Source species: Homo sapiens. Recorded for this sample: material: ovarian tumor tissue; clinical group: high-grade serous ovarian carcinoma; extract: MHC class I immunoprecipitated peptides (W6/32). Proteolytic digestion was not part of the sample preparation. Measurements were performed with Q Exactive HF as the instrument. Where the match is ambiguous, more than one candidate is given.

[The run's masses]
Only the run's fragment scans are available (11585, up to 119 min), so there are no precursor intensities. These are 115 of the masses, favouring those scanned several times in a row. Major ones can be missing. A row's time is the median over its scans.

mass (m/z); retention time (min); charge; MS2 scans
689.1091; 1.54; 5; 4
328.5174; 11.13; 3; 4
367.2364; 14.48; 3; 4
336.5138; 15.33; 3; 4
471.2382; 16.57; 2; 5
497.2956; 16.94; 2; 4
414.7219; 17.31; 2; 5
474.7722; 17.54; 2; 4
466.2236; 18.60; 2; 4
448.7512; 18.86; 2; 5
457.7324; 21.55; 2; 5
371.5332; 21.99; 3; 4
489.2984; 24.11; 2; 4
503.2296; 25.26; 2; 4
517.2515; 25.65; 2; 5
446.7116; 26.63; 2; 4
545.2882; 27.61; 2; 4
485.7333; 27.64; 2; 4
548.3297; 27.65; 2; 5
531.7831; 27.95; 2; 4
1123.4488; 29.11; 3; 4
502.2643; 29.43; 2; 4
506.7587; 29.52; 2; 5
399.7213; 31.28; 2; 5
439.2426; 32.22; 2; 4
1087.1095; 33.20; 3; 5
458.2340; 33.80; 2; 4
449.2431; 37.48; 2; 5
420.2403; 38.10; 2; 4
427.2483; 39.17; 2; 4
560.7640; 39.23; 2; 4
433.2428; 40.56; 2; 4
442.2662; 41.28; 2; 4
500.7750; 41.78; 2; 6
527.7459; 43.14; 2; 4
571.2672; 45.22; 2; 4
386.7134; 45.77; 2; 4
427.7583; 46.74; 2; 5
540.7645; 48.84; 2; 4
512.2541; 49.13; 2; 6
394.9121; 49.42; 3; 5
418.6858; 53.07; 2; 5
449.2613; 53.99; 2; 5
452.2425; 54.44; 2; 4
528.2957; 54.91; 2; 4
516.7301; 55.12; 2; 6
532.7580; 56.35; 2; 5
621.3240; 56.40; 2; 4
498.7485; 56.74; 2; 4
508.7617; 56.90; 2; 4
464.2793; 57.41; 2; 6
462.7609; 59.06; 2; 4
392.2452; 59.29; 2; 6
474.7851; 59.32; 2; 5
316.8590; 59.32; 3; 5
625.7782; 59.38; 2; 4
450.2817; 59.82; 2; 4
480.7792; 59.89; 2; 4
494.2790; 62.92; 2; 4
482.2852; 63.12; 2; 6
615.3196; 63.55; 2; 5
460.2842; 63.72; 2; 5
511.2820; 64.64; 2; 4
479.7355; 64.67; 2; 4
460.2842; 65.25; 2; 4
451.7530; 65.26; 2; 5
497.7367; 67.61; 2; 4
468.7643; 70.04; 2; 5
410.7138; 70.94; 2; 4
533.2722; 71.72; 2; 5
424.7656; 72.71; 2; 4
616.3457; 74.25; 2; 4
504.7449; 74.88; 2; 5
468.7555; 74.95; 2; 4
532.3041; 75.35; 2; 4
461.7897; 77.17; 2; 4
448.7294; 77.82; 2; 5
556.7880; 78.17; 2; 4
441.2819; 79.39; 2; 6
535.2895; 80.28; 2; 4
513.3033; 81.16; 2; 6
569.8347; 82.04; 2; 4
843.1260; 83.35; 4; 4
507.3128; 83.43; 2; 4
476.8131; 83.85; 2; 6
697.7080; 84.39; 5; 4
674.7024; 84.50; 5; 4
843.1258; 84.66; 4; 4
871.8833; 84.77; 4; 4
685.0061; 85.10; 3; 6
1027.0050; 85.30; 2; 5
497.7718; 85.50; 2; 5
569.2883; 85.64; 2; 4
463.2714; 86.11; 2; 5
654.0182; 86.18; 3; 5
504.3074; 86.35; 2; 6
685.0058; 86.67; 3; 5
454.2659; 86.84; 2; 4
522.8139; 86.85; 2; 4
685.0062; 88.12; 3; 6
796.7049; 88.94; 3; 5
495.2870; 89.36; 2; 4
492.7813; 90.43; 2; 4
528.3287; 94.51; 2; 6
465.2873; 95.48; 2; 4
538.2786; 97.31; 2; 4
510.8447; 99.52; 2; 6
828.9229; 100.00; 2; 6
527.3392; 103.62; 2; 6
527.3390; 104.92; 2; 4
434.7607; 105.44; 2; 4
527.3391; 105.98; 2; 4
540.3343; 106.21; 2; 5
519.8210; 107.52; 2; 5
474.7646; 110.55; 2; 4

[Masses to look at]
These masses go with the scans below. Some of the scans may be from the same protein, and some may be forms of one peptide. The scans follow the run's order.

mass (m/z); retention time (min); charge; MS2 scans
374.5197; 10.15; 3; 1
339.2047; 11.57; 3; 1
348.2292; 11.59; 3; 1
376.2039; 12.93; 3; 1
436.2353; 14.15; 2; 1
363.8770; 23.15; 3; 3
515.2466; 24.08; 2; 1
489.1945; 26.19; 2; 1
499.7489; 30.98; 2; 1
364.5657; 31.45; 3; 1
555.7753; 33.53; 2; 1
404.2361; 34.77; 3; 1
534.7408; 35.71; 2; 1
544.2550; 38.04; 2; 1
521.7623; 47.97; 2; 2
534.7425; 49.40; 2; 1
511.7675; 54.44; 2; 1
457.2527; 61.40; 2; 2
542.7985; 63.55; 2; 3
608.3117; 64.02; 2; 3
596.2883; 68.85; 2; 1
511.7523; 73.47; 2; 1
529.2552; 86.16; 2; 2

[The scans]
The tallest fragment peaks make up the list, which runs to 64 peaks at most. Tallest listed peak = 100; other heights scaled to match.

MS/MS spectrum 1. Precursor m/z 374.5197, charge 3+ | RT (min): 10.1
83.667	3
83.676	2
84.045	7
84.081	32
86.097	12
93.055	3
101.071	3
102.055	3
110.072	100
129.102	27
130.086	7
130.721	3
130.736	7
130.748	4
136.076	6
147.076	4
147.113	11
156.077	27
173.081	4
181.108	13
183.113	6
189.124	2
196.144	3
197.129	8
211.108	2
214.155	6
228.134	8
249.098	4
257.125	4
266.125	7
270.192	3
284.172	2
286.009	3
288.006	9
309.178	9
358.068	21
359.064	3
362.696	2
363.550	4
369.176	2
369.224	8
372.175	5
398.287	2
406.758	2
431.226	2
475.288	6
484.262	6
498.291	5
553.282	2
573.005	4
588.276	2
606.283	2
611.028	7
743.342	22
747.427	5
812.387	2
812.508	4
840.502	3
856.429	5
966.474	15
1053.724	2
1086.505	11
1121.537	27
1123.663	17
Best hit: HQIGSDRATH, very high
Source protein: Zinc finger protein Rlf (RLF, Q13129)
Fragment assignments:
imm. Q-NH3: 84.045
imm. L/I: 86.097
imm. Q: 101.071
imm. H: 110.072
y1: 156.077
b2-NH3: 249.098
y2: 257.125
b2: 266.125
y7++: 372.175
y4: 484.262
y7: 743.342
y8: 856.429
b9: 966.474

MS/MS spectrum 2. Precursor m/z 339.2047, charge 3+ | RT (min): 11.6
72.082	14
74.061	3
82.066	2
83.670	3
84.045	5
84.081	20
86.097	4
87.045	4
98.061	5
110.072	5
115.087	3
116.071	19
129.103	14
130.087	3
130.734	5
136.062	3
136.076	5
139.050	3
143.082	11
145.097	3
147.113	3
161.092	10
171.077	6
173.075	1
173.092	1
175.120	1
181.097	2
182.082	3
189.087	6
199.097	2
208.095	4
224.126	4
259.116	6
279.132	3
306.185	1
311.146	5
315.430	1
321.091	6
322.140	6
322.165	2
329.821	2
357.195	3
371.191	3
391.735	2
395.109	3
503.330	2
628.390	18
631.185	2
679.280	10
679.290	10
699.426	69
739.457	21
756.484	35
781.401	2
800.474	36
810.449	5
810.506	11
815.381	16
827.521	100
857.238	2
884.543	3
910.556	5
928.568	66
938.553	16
Best hit: STAPRSLRK, very high
Source protein: Origin recognition complex subunit 2 (ORC2, Q13416)
Fragment assignments:
y1++: 74.061
imm. K-NH3: 84.081
imm. L/I: 86.097
y1-H2O: 129.103
y1-NH3: 130.087
int(TA-CO): 145.097
y1: 147.113
a2: 161.092
b2-H2O: 171.077
int(TA): 173.092
b2: 189.087
y4: 503.330
y6-NH3: 739.457
y6: 756.484
y7: 827.521
y8-H2O: 910.556
y8: 928.568

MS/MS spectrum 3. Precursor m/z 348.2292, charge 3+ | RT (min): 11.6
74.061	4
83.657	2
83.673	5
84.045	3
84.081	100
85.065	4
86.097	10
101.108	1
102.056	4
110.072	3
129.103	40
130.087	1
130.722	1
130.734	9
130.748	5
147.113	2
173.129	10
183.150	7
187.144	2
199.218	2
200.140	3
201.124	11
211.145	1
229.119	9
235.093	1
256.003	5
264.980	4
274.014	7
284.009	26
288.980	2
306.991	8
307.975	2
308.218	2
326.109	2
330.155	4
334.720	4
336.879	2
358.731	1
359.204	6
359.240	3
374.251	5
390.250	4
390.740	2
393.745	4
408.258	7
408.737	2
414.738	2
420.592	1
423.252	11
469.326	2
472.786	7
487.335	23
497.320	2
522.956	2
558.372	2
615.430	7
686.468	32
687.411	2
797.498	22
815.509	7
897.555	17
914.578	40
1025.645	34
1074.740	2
Best hit: KVEAKLRAK, very high
Source protein: Lupus La protein (SSB, P05455)
Fragment assignments:
y1++: 74.061
imm. E-H2O: 84.045
imm. K-NH3: 84.081
imm. L/I: 86.097
a1: 101.108
imm. E: 102.056
y1-H2O: 129.103
y1-NH3: 130.087
y1: 147.113
y2-H2O: 200.140
y2-NH3: 201.124
b2-NH3: 211.145
y5++: 308.218
y3: 374.251
y7++: 408.258
y4-H2O: 469.326
y4: 487.335
y5: 615.430
y6: 686.468
y7-H2O: 797.498
y7: 815.509
y8-NH3: 897.555
y8: 914.578

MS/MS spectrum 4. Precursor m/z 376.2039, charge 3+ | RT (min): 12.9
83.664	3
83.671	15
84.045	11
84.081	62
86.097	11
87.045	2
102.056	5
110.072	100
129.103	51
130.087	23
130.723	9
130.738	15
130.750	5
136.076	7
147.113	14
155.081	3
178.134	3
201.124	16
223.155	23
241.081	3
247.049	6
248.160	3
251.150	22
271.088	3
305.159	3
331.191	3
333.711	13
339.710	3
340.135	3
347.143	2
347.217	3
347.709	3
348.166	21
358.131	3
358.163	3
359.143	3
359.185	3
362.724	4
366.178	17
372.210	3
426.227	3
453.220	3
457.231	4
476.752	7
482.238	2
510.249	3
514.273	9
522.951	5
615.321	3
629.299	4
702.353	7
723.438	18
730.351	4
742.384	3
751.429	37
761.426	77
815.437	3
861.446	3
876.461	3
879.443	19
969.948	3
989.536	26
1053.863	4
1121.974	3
Best hit: HLDRSKNEK, very high
Source protein: PCNA-interacting partner (PARPBP, Q9NWS1)
Fragment assignments:
imm. E-H2O: 84.045
imm. K-NH3: 84.081
imm. L/I: 86.097
imm. E: 102.056
imm. H: 110.072
y1-H2O: 129.103
y1-NH3: 130.087
y1: 147.113
a2: 223.155
b2: 251.150
b5++: 305.159
b3-H2O: 348.166
b3: 366.178
y6-H2O++: 372.210
b7++: 426.227
b8-NH3++: 482.238
y6: 761.426
y7: 876.461
y8: 989.536

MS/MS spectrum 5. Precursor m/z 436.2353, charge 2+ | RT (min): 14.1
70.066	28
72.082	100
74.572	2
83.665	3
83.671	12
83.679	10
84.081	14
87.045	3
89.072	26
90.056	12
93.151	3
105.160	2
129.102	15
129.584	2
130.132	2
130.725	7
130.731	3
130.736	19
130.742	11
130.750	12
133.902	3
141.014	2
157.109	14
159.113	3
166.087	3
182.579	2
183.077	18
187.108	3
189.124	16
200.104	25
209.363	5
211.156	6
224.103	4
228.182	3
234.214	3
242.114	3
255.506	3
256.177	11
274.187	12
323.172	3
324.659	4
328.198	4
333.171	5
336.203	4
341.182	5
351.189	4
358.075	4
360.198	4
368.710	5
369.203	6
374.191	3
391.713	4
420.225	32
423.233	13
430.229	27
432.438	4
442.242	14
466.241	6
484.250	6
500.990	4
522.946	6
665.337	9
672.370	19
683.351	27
Best hit: AQKNPGSVA, very high
Source protein: Interferon-induced GTP-binding protein Mx1 (MX1, P20591)
Fragment assignments:
imm. P: 70.066
imm. V: 72.082
imm. K-NH3: 84.081
y1: 90.056
int(SV-CO): 159.113
b2-NH3: 183.077
int(SV): 187.108
y2: 189.124
b2: 200.104
int(PGS-H2O): 224.103
int(PGS): 242.114
b3: 328.198
int(PGSV): 341.182
b8++: 391.713
y5: 430.229
b4: 442.242
b7-H2O: 665.337
y7: 672.370
b7: 683.351

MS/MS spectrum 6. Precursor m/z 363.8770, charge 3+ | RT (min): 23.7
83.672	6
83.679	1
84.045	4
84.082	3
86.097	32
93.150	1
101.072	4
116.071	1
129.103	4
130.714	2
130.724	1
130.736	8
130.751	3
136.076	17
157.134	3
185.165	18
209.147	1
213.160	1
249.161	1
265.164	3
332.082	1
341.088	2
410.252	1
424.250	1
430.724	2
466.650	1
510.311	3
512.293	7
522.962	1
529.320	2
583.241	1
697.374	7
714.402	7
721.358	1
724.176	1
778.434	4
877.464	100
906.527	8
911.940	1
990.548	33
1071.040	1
Best hit: VIYGQPRTR, very high
Source protein: Serine palmitoyltransferase 3 (SPTLC3, Q9NUV7)
Fragment assignments:
imm. Q-NH3: 84.045
imm. L/I: 86.097
imm. Q: 101.072
imm. Y: 136.076
a2: 185.165
b2: 213.160
y4++: 265.164
y7-NH3++: 430.724
y4-NH3: 512.293
y4: 529.320
y6-NH3: 697.374
y6: 714.402
y7: 877.464
y8: 990.548

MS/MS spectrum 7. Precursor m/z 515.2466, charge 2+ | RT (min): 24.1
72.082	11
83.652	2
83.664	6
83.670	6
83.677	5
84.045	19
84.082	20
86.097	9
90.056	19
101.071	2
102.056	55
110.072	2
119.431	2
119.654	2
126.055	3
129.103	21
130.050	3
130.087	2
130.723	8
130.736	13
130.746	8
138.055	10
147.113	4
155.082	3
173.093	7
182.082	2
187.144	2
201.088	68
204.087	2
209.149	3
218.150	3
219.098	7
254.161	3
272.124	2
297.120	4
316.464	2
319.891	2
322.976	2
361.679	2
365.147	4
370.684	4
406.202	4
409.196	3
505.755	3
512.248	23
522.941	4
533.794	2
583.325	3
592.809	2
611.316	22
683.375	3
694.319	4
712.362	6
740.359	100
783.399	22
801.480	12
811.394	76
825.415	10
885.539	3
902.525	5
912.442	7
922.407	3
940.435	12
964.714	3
Best hit: RPEEVEAEA, very high
Source protein: Dihydropyrimidinase-related protein 2 (DPYSL2, Q16555)
Fragment assignments:
imm. V: 72.082
imm. E-H2O: 84.045
y1: 90.056
imm. E: 102.056
y2-H2O: 201.088
y2: 219.098
b2: 254.161
y3-H2O: 272.124
b6-H2O++: 361.679
b6++: 370.684
b7++: 406.202
b4: 512.248
a5: 583.325
b5: 611.316
a6: 712.362
b6: 740.359
a7: 783.399
b7: 811.394
a8: 912.442
b8: 940.435

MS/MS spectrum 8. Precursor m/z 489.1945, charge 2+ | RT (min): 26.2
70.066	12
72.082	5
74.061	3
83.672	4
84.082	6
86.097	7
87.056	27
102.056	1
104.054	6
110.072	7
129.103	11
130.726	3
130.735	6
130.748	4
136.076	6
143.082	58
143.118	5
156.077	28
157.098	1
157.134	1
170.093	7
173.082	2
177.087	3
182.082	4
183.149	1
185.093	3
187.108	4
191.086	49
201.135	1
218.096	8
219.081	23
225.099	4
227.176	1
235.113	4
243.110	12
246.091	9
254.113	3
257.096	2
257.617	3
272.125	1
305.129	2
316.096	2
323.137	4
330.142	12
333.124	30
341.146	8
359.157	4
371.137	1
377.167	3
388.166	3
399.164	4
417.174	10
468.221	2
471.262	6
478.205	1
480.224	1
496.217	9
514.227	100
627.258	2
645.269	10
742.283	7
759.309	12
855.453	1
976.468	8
Best hit: SMNMPSSSH, very high
Source protein: Protein SSXT (SS18, Q15532)
Fragment assignments:
imm. P: 70.066
imm. N: 87.056
imm. M: 104.054
imm. H: 110.072
y1: 156.077
int(PS-CO): 157.098
int(PS): 185.093
a2: 191.086
int(MN-CO): 218.096
b2: 219.081
y2-H2O: 225.099
y2: 243.110
int(MN): 246.091
int(PSS-H2O): 254.113
y5++: 257.617
int(PSS): 272.125
a3: 305.129
b3-NH3: 316.096
y6++: 323.137
y3: 330.142
b3: 333.124
int(PSSS): 359.157
y4-H2O: 399.164
y4: 417.174
y5-H2O: 496.217
y5: 514.227
y6-H2O: 627.258
y6: 645.269
y7-NH3: 742.283
y7: 759.309

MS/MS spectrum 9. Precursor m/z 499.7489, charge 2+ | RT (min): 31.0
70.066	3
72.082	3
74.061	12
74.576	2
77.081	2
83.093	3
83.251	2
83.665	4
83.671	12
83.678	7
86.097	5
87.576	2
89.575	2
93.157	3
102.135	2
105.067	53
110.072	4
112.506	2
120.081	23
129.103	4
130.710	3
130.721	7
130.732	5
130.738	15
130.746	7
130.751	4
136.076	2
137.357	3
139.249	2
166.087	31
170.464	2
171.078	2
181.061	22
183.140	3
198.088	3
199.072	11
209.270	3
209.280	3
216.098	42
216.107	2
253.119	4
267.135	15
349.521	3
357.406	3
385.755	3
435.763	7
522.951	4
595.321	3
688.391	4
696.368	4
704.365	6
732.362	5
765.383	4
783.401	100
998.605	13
Best hit: SQSTRTATF, very high
Source protein: Polymerase delta-interacting protein 3 (POLDIP3, Q9BY77)
Fragment assignments:
imm. T: 74.061
imm. F: 120.081
y1: 166.087
b2-H2O: 198.088
b2-NH3: 199.072
b2: 216.098
y2: 267.135
y5: 595.321
y6: 696.368
b7: 732.362
y7-H2O: 765.383
y7: 783.401

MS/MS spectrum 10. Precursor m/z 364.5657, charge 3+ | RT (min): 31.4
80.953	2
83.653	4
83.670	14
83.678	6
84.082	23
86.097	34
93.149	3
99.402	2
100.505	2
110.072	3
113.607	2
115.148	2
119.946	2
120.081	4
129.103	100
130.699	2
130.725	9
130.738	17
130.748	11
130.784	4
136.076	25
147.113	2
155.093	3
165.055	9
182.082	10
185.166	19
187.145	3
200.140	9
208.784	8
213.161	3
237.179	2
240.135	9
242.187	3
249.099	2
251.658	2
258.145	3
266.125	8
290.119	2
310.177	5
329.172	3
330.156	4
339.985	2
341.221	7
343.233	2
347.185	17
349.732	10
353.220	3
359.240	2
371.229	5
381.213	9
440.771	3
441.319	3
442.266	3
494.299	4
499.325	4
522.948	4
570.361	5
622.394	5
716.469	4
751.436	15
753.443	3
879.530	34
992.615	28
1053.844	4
Best hit: VLKEKIAKY, very high
Source protein: Ribonucleoside-diphosphate reductase large subunit (RRM1, P23921)
Fragment assignments:
imm. K-NH3: 84.082
imm. L/I: 86.097
imm. Y: 136.076
y1: 182.082
a2: 185.166
b2: 213.161
y2: 310.177
int(LKE-H2O): 353.220
int(LKE): 371.229
y3: 381.213
int(KIAK): 441.319
int(EKIA): 442.266
y4: 494.299
int(LKEK): 499.325
y5: 622.394
y6: 751.436
y7: 879.530
y8: 992.615

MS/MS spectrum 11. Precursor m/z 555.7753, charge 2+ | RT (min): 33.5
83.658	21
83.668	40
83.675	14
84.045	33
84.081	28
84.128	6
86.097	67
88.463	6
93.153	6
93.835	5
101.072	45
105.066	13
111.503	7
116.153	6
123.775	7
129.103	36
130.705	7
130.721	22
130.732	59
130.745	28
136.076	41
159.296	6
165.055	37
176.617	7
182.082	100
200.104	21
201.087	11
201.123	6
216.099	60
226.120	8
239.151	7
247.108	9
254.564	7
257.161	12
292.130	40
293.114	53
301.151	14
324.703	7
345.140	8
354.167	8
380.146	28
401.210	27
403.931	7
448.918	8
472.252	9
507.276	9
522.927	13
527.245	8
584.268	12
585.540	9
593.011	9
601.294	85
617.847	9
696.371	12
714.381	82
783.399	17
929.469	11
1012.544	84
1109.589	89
Best hit: KQSQELSQY, very high
Source protein: Zinc finger MIZ domain-containing protein 2 (ZMIZ2, Q8NF64)
Fragment assignments:
imm. E-H2O: 84.045
imm. K-NH3: 84.081
imm. L/I: 86.097
imm. Q: 101.072
imm. Y: 136.076
y1: 182.082
b2-H2O: 239.151
b2: 257.161
y2-H2O: 292.130
y2-NH3: 293.114
b5++: 301.151
int(SQE): 345.140
y3-NH3: 380.146
b7++: 401.210
b4: 472.252
b5-NH3: 584.268
b5: 601.294
b6-H2O: 696.371
b6: 714.381
b7-H2O: 783.399
b8: 929.469

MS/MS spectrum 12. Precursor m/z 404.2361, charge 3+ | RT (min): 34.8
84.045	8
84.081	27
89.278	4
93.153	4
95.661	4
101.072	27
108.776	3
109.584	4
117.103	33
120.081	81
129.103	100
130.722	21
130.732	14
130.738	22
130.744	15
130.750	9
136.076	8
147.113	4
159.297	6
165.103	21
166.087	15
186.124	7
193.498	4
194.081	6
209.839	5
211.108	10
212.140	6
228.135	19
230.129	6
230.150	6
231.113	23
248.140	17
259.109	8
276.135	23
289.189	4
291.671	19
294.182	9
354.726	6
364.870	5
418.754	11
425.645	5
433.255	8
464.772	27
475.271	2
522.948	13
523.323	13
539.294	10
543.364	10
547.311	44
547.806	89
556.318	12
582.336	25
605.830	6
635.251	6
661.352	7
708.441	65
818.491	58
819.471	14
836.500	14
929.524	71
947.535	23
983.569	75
Best hit: VQFQGKKTKF, very high
Source protein: Lupus La protein (SSB, P05455)
Fragment assignments:
imm. Q-NH3: 84.045
imm. K-NH3: 84.081
imm. Q: 101.072
imm. F: 120.081
y1: 166.087
int(GK): 186.124
b2-NH3: 211.108
int(KT-H2O): 212.140
b2: 228.135
int(KT): 230.150
int(QF-CO): 248.140
int(QF): 276.135
y2: 294.182
y6++: 354.726
y7++: 418.754
y4: 523.323
y9-H2O++: 547.311
y9-NH3++: 547.806
y9++: 556.318
y6: 708.441
y7-H2O: 818.491
y7-NH3: 819.471
y7: 836.500
y8: 983.569

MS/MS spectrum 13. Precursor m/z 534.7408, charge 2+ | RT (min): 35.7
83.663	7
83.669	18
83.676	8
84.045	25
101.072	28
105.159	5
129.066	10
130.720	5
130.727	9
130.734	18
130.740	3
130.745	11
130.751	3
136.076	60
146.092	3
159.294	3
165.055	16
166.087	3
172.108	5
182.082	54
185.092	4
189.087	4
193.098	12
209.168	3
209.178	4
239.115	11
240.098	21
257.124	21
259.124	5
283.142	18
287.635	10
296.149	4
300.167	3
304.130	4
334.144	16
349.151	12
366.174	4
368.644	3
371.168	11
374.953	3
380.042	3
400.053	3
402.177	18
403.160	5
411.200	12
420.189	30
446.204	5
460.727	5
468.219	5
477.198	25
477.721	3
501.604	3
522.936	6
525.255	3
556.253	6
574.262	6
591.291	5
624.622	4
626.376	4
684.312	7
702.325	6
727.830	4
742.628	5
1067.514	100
Best hit: QQYPGQQGY, very high
Source protein: Protein SSXT (SS18, Q15532)
Fragment assignments:
imm. Q-NH3: 84.045
a1: 101.072
imm. Y: 136.076
y1: 182.082
b2-H2O: 239.115
b2-NH3: 240.098
b2: 257.124
int(PGQ): 283.142
y3-H2O: 349.151
int(GQQG): 371.168
b3-H2O: 402.177
b3-NH3: 403.160
int(PGQQ): 411.200
b3: 420.189
int(QYPG): 446.204
int(PGQQG): 468.219
b5-H2O: 556.253
b5: 574.262
b6-H2O: 684.312
b6: 702.325

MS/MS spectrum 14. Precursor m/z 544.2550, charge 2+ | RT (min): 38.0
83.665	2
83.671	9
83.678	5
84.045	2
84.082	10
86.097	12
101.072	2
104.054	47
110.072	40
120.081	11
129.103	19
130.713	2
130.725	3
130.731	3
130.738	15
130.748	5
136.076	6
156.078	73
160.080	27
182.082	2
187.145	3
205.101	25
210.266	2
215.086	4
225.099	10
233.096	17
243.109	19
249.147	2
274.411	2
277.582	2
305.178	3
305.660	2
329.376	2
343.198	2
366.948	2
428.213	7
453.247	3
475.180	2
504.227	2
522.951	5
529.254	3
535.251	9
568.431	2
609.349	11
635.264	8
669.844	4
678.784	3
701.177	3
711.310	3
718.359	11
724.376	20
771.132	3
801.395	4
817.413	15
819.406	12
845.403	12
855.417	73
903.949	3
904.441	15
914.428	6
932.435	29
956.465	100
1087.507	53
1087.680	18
Best hit: MTMDRPLSH, very high
Source protein: Insulin receptor substrate 2 (IRS2, Q9Y4H2)
Fragment assignments:
imm. L/I: 86.097
imm. M: 104.054
imm. H: 110.072
y1: 156.078
a2: 205.101
b2-H2O: 215.086
y2-H2O: 225.099
b2: 233.096
y2: 243.109
y5++: 305.178
y7++: 428.213
y4: 453.247
int(TMDR): 504.227
parent-H2O++: 535.251
y5: 609.349
b5: 635.264
y6: 724.376
a7: 817.413
b7: 845.403
y7: 855.417
a8: 904.441
b8-H2O: 914.428
b8: 932.435
y8: 956.465
parent: 1087.507

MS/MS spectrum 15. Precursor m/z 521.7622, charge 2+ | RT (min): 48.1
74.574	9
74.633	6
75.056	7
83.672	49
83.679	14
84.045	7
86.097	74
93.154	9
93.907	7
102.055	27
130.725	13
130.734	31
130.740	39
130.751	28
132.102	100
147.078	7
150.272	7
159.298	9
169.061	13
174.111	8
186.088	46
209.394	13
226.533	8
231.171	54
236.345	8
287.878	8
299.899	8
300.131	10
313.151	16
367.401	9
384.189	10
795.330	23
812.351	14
Best hit: GQNPTNAEVL, high
Source protein: Myosin light polypeptide 6 (MYL6, P60660) (or a close relative)
Fragment assignments:
imm. E-H2O: 84.045
imm. L/I: 86.097
imm. E: 102.055
y1: 132.102
b2-NH3: 169.061
b2: 186.088
y2: 231.171
b3: 300.131
int(NPT): 313.151
int(PTNA): 384.189
b8-NH3: 795.330
b8: 812.351

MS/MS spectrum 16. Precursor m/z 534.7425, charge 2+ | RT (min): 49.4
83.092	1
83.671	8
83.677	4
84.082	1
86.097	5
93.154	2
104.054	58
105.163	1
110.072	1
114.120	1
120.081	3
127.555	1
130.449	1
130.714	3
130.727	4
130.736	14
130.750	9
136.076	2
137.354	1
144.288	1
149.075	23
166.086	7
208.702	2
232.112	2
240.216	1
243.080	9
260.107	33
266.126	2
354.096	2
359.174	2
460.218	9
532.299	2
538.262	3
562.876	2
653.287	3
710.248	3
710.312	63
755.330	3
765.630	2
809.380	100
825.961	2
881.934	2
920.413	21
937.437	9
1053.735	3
Best hit: MQVGDRSEF, very high
Source protein: Sodium-dependent phosphate transport protein 2B (SLC34A2, O95436)
Fragment assignments:
imm. M: 104.054
imm. F: 120.081
y1: 166.086
a2: 232.112
b2-NH3: 243.080
b2: 260.107
b3: 359.174
y8-H2O++: 460.218
y4: 538.262
y5: 653.287
y6: 710.312
y7: 809.380
y8-NH3: 920.413
y8: 937.437

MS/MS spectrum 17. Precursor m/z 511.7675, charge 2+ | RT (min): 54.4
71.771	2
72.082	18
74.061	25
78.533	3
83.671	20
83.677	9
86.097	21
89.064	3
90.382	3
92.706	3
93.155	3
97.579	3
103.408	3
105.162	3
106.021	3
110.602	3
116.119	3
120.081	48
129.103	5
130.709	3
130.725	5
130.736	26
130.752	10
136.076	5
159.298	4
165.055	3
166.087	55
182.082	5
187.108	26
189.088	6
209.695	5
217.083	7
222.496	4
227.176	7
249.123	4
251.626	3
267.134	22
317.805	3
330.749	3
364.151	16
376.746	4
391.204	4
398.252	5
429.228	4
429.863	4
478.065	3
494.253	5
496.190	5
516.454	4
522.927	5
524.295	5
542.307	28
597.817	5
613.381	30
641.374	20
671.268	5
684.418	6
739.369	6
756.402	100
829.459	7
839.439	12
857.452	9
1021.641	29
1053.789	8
Best hit: RQIGSVDTF, very high
Source protein: Sialidase-1 (NEU1, Q99519)
Fragment assignments:
imm. V: 72.082
imm. T: 74.061
imm. L/I: 86.097
imm. F: 120.081
y1: 166.087
int(SV): 187.108
int(DT-CO): 189.088
int(DT): 217.083
y2-H2O: 249.123
y2: 267.134
y3-H2O: 364.151
b3: 398.252
b8++: 429.228
b5-H2O: 524.295
b5: 542.307
a6: 613.381
b6: 641.374
b7-NH3: 739.369
b7: 756.402
a8: 829.459
b8-H2O: 839.439
b8: 857.452

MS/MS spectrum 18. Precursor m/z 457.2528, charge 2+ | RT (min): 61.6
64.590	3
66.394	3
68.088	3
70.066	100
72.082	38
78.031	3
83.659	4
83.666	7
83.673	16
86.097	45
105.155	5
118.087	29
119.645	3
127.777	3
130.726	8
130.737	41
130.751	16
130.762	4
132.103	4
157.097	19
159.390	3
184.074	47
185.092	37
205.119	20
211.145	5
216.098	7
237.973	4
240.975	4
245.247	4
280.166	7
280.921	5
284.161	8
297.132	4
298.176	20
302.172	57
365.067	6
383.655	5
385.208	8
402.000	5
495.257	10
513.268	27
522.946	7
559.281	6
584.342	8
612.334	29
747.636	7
Best hit: SPISQVPSV, very high
Source protein: Zinc finger FYVE domain-containing protein 16 (ZFYVE16, Q7Z3T8)
Fragment assignments:
imm. P: 70.066
imm. V: 72.082
imm. L/I: 86.097
y1: 118.087
a2: 157.097
b2: 185.092
y2: 205.119
int(PI): 211.145
int(SQ): 216.098
b3-H2O: 280.166
y3-H2O: 284.161
b3: 298.176
y3: 302.172
b4: 385.208
b5-H2O: 495.257
b5: 513.268
a6: 584.342
b6: 612.334

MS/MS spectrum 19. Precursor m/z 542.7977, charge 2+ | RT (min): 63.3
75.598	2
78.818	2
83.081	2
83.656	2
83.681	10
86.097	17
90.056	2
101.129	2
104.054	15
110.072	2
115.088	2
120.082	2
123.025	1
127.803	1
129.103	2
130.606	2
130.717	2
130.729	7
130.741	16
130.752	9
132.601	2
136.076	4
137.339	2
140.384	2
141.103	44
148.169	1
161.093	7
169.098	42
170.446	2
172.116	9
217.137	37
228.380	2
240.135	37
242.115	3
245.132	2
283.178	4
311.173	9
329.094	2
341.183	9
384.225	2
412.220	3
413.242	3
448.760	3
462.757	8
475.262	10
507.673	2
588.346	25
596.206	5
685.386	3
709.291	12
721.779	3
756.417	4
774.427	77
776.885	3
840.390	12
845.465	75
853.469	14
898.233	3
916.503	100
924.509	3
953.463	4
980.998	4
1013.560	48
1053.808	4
Best hit: APAAWLRSAAA, very high
Source protein: Stromelysin-3 (MMP11, P24347)
Fragment assignments:
imm. L/I: 86.097
y1: 90.056
a2: 141.103
y2: 161.093
b2: 169.098
b3: 240.135
a4: 283.178
b4: 311.173
b9++: 462.757
y5: 475.262
y6: 588.346
y7-H2O: 756.417
y7: 774.427
y8: 845.465
b8: 853.469
y9: 916.503
b9: 924.509
y10: 1013.560

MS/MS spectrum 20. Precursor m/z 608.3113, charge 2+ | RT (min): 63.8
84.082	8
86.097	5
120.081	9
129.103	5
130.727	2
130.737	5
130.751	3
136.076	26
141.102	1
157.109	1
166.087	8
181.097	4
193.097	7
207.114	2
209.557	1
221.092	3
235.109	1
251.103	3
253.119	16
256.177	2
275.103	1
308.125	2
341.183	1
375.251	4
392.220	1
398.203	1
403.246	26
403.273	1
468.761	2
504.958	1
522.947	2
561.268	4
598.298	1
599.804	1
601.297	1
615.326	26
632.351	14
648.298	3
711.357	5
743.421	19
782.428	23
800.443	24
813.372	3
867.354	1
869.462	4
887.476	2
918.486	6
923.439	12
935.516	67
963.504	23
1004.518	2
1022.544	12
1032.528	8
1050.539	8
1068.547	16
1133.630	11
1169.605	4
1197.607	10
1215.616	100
Best hit: RVFPDKGYSF, very high
Source protein: Cytotoxic granule associated RNA binding protein TIA1 (TIA1, P31483)
Fragment assignments:
imm. K-NH3: 84.082
imm. F: 120.081
imm. Y: 136.076
y1: 166.087
int(GY-CO): 193.097
int(GY): 221.092
y2-H2O: 235.109
int(YS): 251.103
y2: 253.119
b2: 256.177
int(GYS): 308.125
int(PDK): 341.183
a3: 375.251
int(PDKG): 398.203
b3: 403.246
int(PDKGY): 561.268
b5-NH3: 598.298
parent-NH3++: 599.804
y5: 601.297
b5: 615.326
int(PDKGYS): 648.298
b6: 743.421
b7-H2O: 782.428
b7: 800.443
y7: 813.372
a8: 935.516
b8: 963.504
a9: 1022.544
b9-H2O: 1032.528
b9: 1050.539
parent: 1215.616

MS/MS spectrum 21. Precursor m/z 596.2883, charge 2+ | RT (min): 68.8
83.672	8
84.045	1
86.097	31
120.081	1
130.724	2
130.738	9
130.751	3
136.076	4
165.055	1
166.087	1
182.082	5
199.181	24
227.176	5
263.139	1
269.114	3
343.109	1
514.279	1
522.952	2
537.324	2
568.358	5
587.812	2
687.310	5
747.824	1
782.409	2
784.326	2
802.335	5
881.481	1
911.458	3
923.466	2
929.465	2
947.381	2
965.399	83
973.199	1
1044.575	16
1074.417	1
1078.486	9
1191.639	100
Best hit: IIYDRDFSY, very high
Source protein: Ribonucleoside-diphosphate reductase large subunit (RRM1, P23921)
Fragment assignments:
imm. L/I: 86.097
imm. F: 120.081
imm. Y: 136.076
y1: 182.082
a2: 199.181
b2: 227.176
y2: 269.114
y5: 687.310
y6-H2O: 784.326
y6: 802.335
b7: 923.466
y7: 965.399
y8: 1078.486

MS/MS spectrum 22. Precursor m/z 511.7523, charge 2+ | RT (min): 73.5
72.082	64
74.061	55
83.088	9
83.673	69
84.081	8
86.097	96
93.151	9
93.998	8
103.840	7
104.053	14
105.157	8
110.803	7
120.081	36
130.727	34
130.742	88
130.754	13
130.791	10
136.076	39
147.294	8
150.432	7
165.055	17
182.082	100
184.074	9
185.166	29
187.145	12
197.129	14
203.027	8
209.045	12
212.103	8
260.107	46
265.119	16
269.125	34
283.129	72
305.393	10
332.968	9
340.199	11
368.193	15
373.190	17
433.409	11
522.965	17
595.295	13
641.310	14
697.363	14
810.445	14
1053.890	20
Best hit: MQLPNGVTY, very high
Source protein: Mediator of RNA polymerase II transcription subunit 30 (MED30, Q96HR3)
Fragment assignments:
imm. V: 72.082
imm. T: 74.061
imm. L/I: 86.097
imm. M: 104.053
imm. Y: 136.076
y1: 182.082
int(PN): 212.103
b2: 260.107
y2-H2O: 265.119
int(PNG): 269.125
y2: 283.129
int(PNGV): 368.193
b3: 373.190
b6: 641.310

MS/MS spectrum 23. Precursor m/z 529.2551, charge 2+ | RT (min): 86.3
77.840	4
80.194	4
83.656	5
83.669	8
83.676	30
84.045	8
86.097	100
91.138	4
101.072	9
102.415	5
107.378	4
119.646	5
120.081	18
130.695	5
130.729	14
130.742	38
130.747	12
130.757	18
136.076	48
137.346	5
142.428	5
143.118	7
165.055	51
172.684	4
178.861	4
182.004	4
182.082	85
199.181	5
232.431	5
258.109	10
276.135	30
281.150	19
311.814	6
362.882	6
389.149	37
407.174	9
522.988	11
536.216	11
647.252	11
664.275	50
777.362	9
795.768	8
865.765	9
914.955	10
Best hit: FQMEQIVY, very high
Source protein: Interferon-induced GTP-binding protein Mx1 (MX1, P20591)
Fragment assignments:
imm. E-H2O: 84.045
imm. L/I: 86.097
imm. Q: 101.072
imm. F: 120.081
imm. Y: 136.076
y1: 182.082
int(EQ): 258.109
b2: 276.135
y2: 281.150
int(QME): 389.149
b3: 407.174
b4: 536.216
b5-NH3: 647.252
b5: 664.275
b6: 777.362

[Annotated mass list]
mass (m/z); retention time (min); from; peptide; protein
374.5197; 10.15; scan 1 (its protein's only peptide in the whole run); HQIGSDRATH; RLF (rests on one peptide)
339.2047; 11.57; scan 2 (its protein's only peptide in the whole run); STAPRSLRK; ORC2 (rests on one peptide)
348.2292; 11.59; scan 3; KVEAKLRAK; SSB
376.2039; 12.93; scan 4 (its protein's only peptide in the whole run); HLDRSKNEK; PARPBP (rests on one peptide)
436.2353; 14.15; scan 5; AQKNPGSVA; MX1
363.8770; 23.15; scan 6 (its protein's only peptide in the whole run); VIYGQPRTR; SPTLC3 (rests on one peptide)
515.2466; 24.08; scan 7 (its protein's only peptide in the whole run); RPEEVEAEA; DPYSL2 (rests on one peptide)
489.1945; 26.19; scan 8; SMNMPSSSH; SS18
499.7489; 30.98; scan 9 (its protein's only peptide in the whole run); SQSTRTATF; POLDIP3 (rests on one peptide)
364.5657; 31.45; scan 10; VLKEKIAKY; RRM1
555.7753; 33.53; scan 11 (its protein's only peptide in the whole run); KQSQELSQY; ZMIZ2 (rests on one peptide)
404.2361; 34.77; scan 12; VQFQGKKTKF; SSB
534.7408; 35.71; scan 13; QQYPGQQGY; SS18
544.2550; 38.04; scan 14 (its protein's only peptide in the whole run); MTMDRPLSH; IRS2 (rests on one peptide)
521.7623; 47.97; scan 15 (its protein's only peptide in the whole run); GQNPTNAEVL; MYL6 (or a close relative) (rests on one peptide)
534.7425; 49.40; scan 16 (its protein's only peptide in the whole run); MQVGDRSEF; SLC34A2 (rests on one peptide)
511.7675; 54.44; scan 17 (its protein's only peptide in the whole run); RQIGSVDTF; NEU1 (rests on one peptide)
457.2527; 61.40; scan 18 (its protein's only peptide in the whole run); SPISQVPSV; ZFYVE16 (rests on one peptide)
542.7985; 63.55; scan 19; APAAWLRSAAA; MMP11
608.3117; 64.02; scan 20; RVFPDKGYSF; TIA1
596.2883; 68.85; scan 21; IIYDRDFSY; RRM1
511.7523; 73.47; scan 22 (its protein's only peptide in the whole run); MQLPNGVTY; MED30 (rests on one peptide)
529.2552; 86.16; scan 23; FQMEQIVY; MX1

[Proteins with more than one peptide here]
- Scans 3 and 12: 2 peptides of Lupus La protein (SSB, P05455). These scans cover residues 200-208 and 355-364 of its 408 residues.
- Scans 5 and 23: 2 peptides of Interferon-induced GTP-binding protein Mx1 (MX1, P20591). These scans cover residues 29-37 and 525-532 of its 662 residues.
- Scans 8 and 13: 2 peptides of Protein SSXT (SS18, Q15532). These scans cover residues 149-157 and 350-358 of its 418 residues.
- Scans 10 and 21: 2 peptides of Ribonucleoside-diphosphate reductase large subunit (RRM1, P23921). These scans cover residues 135-143 and 583-591 of its 792 residues.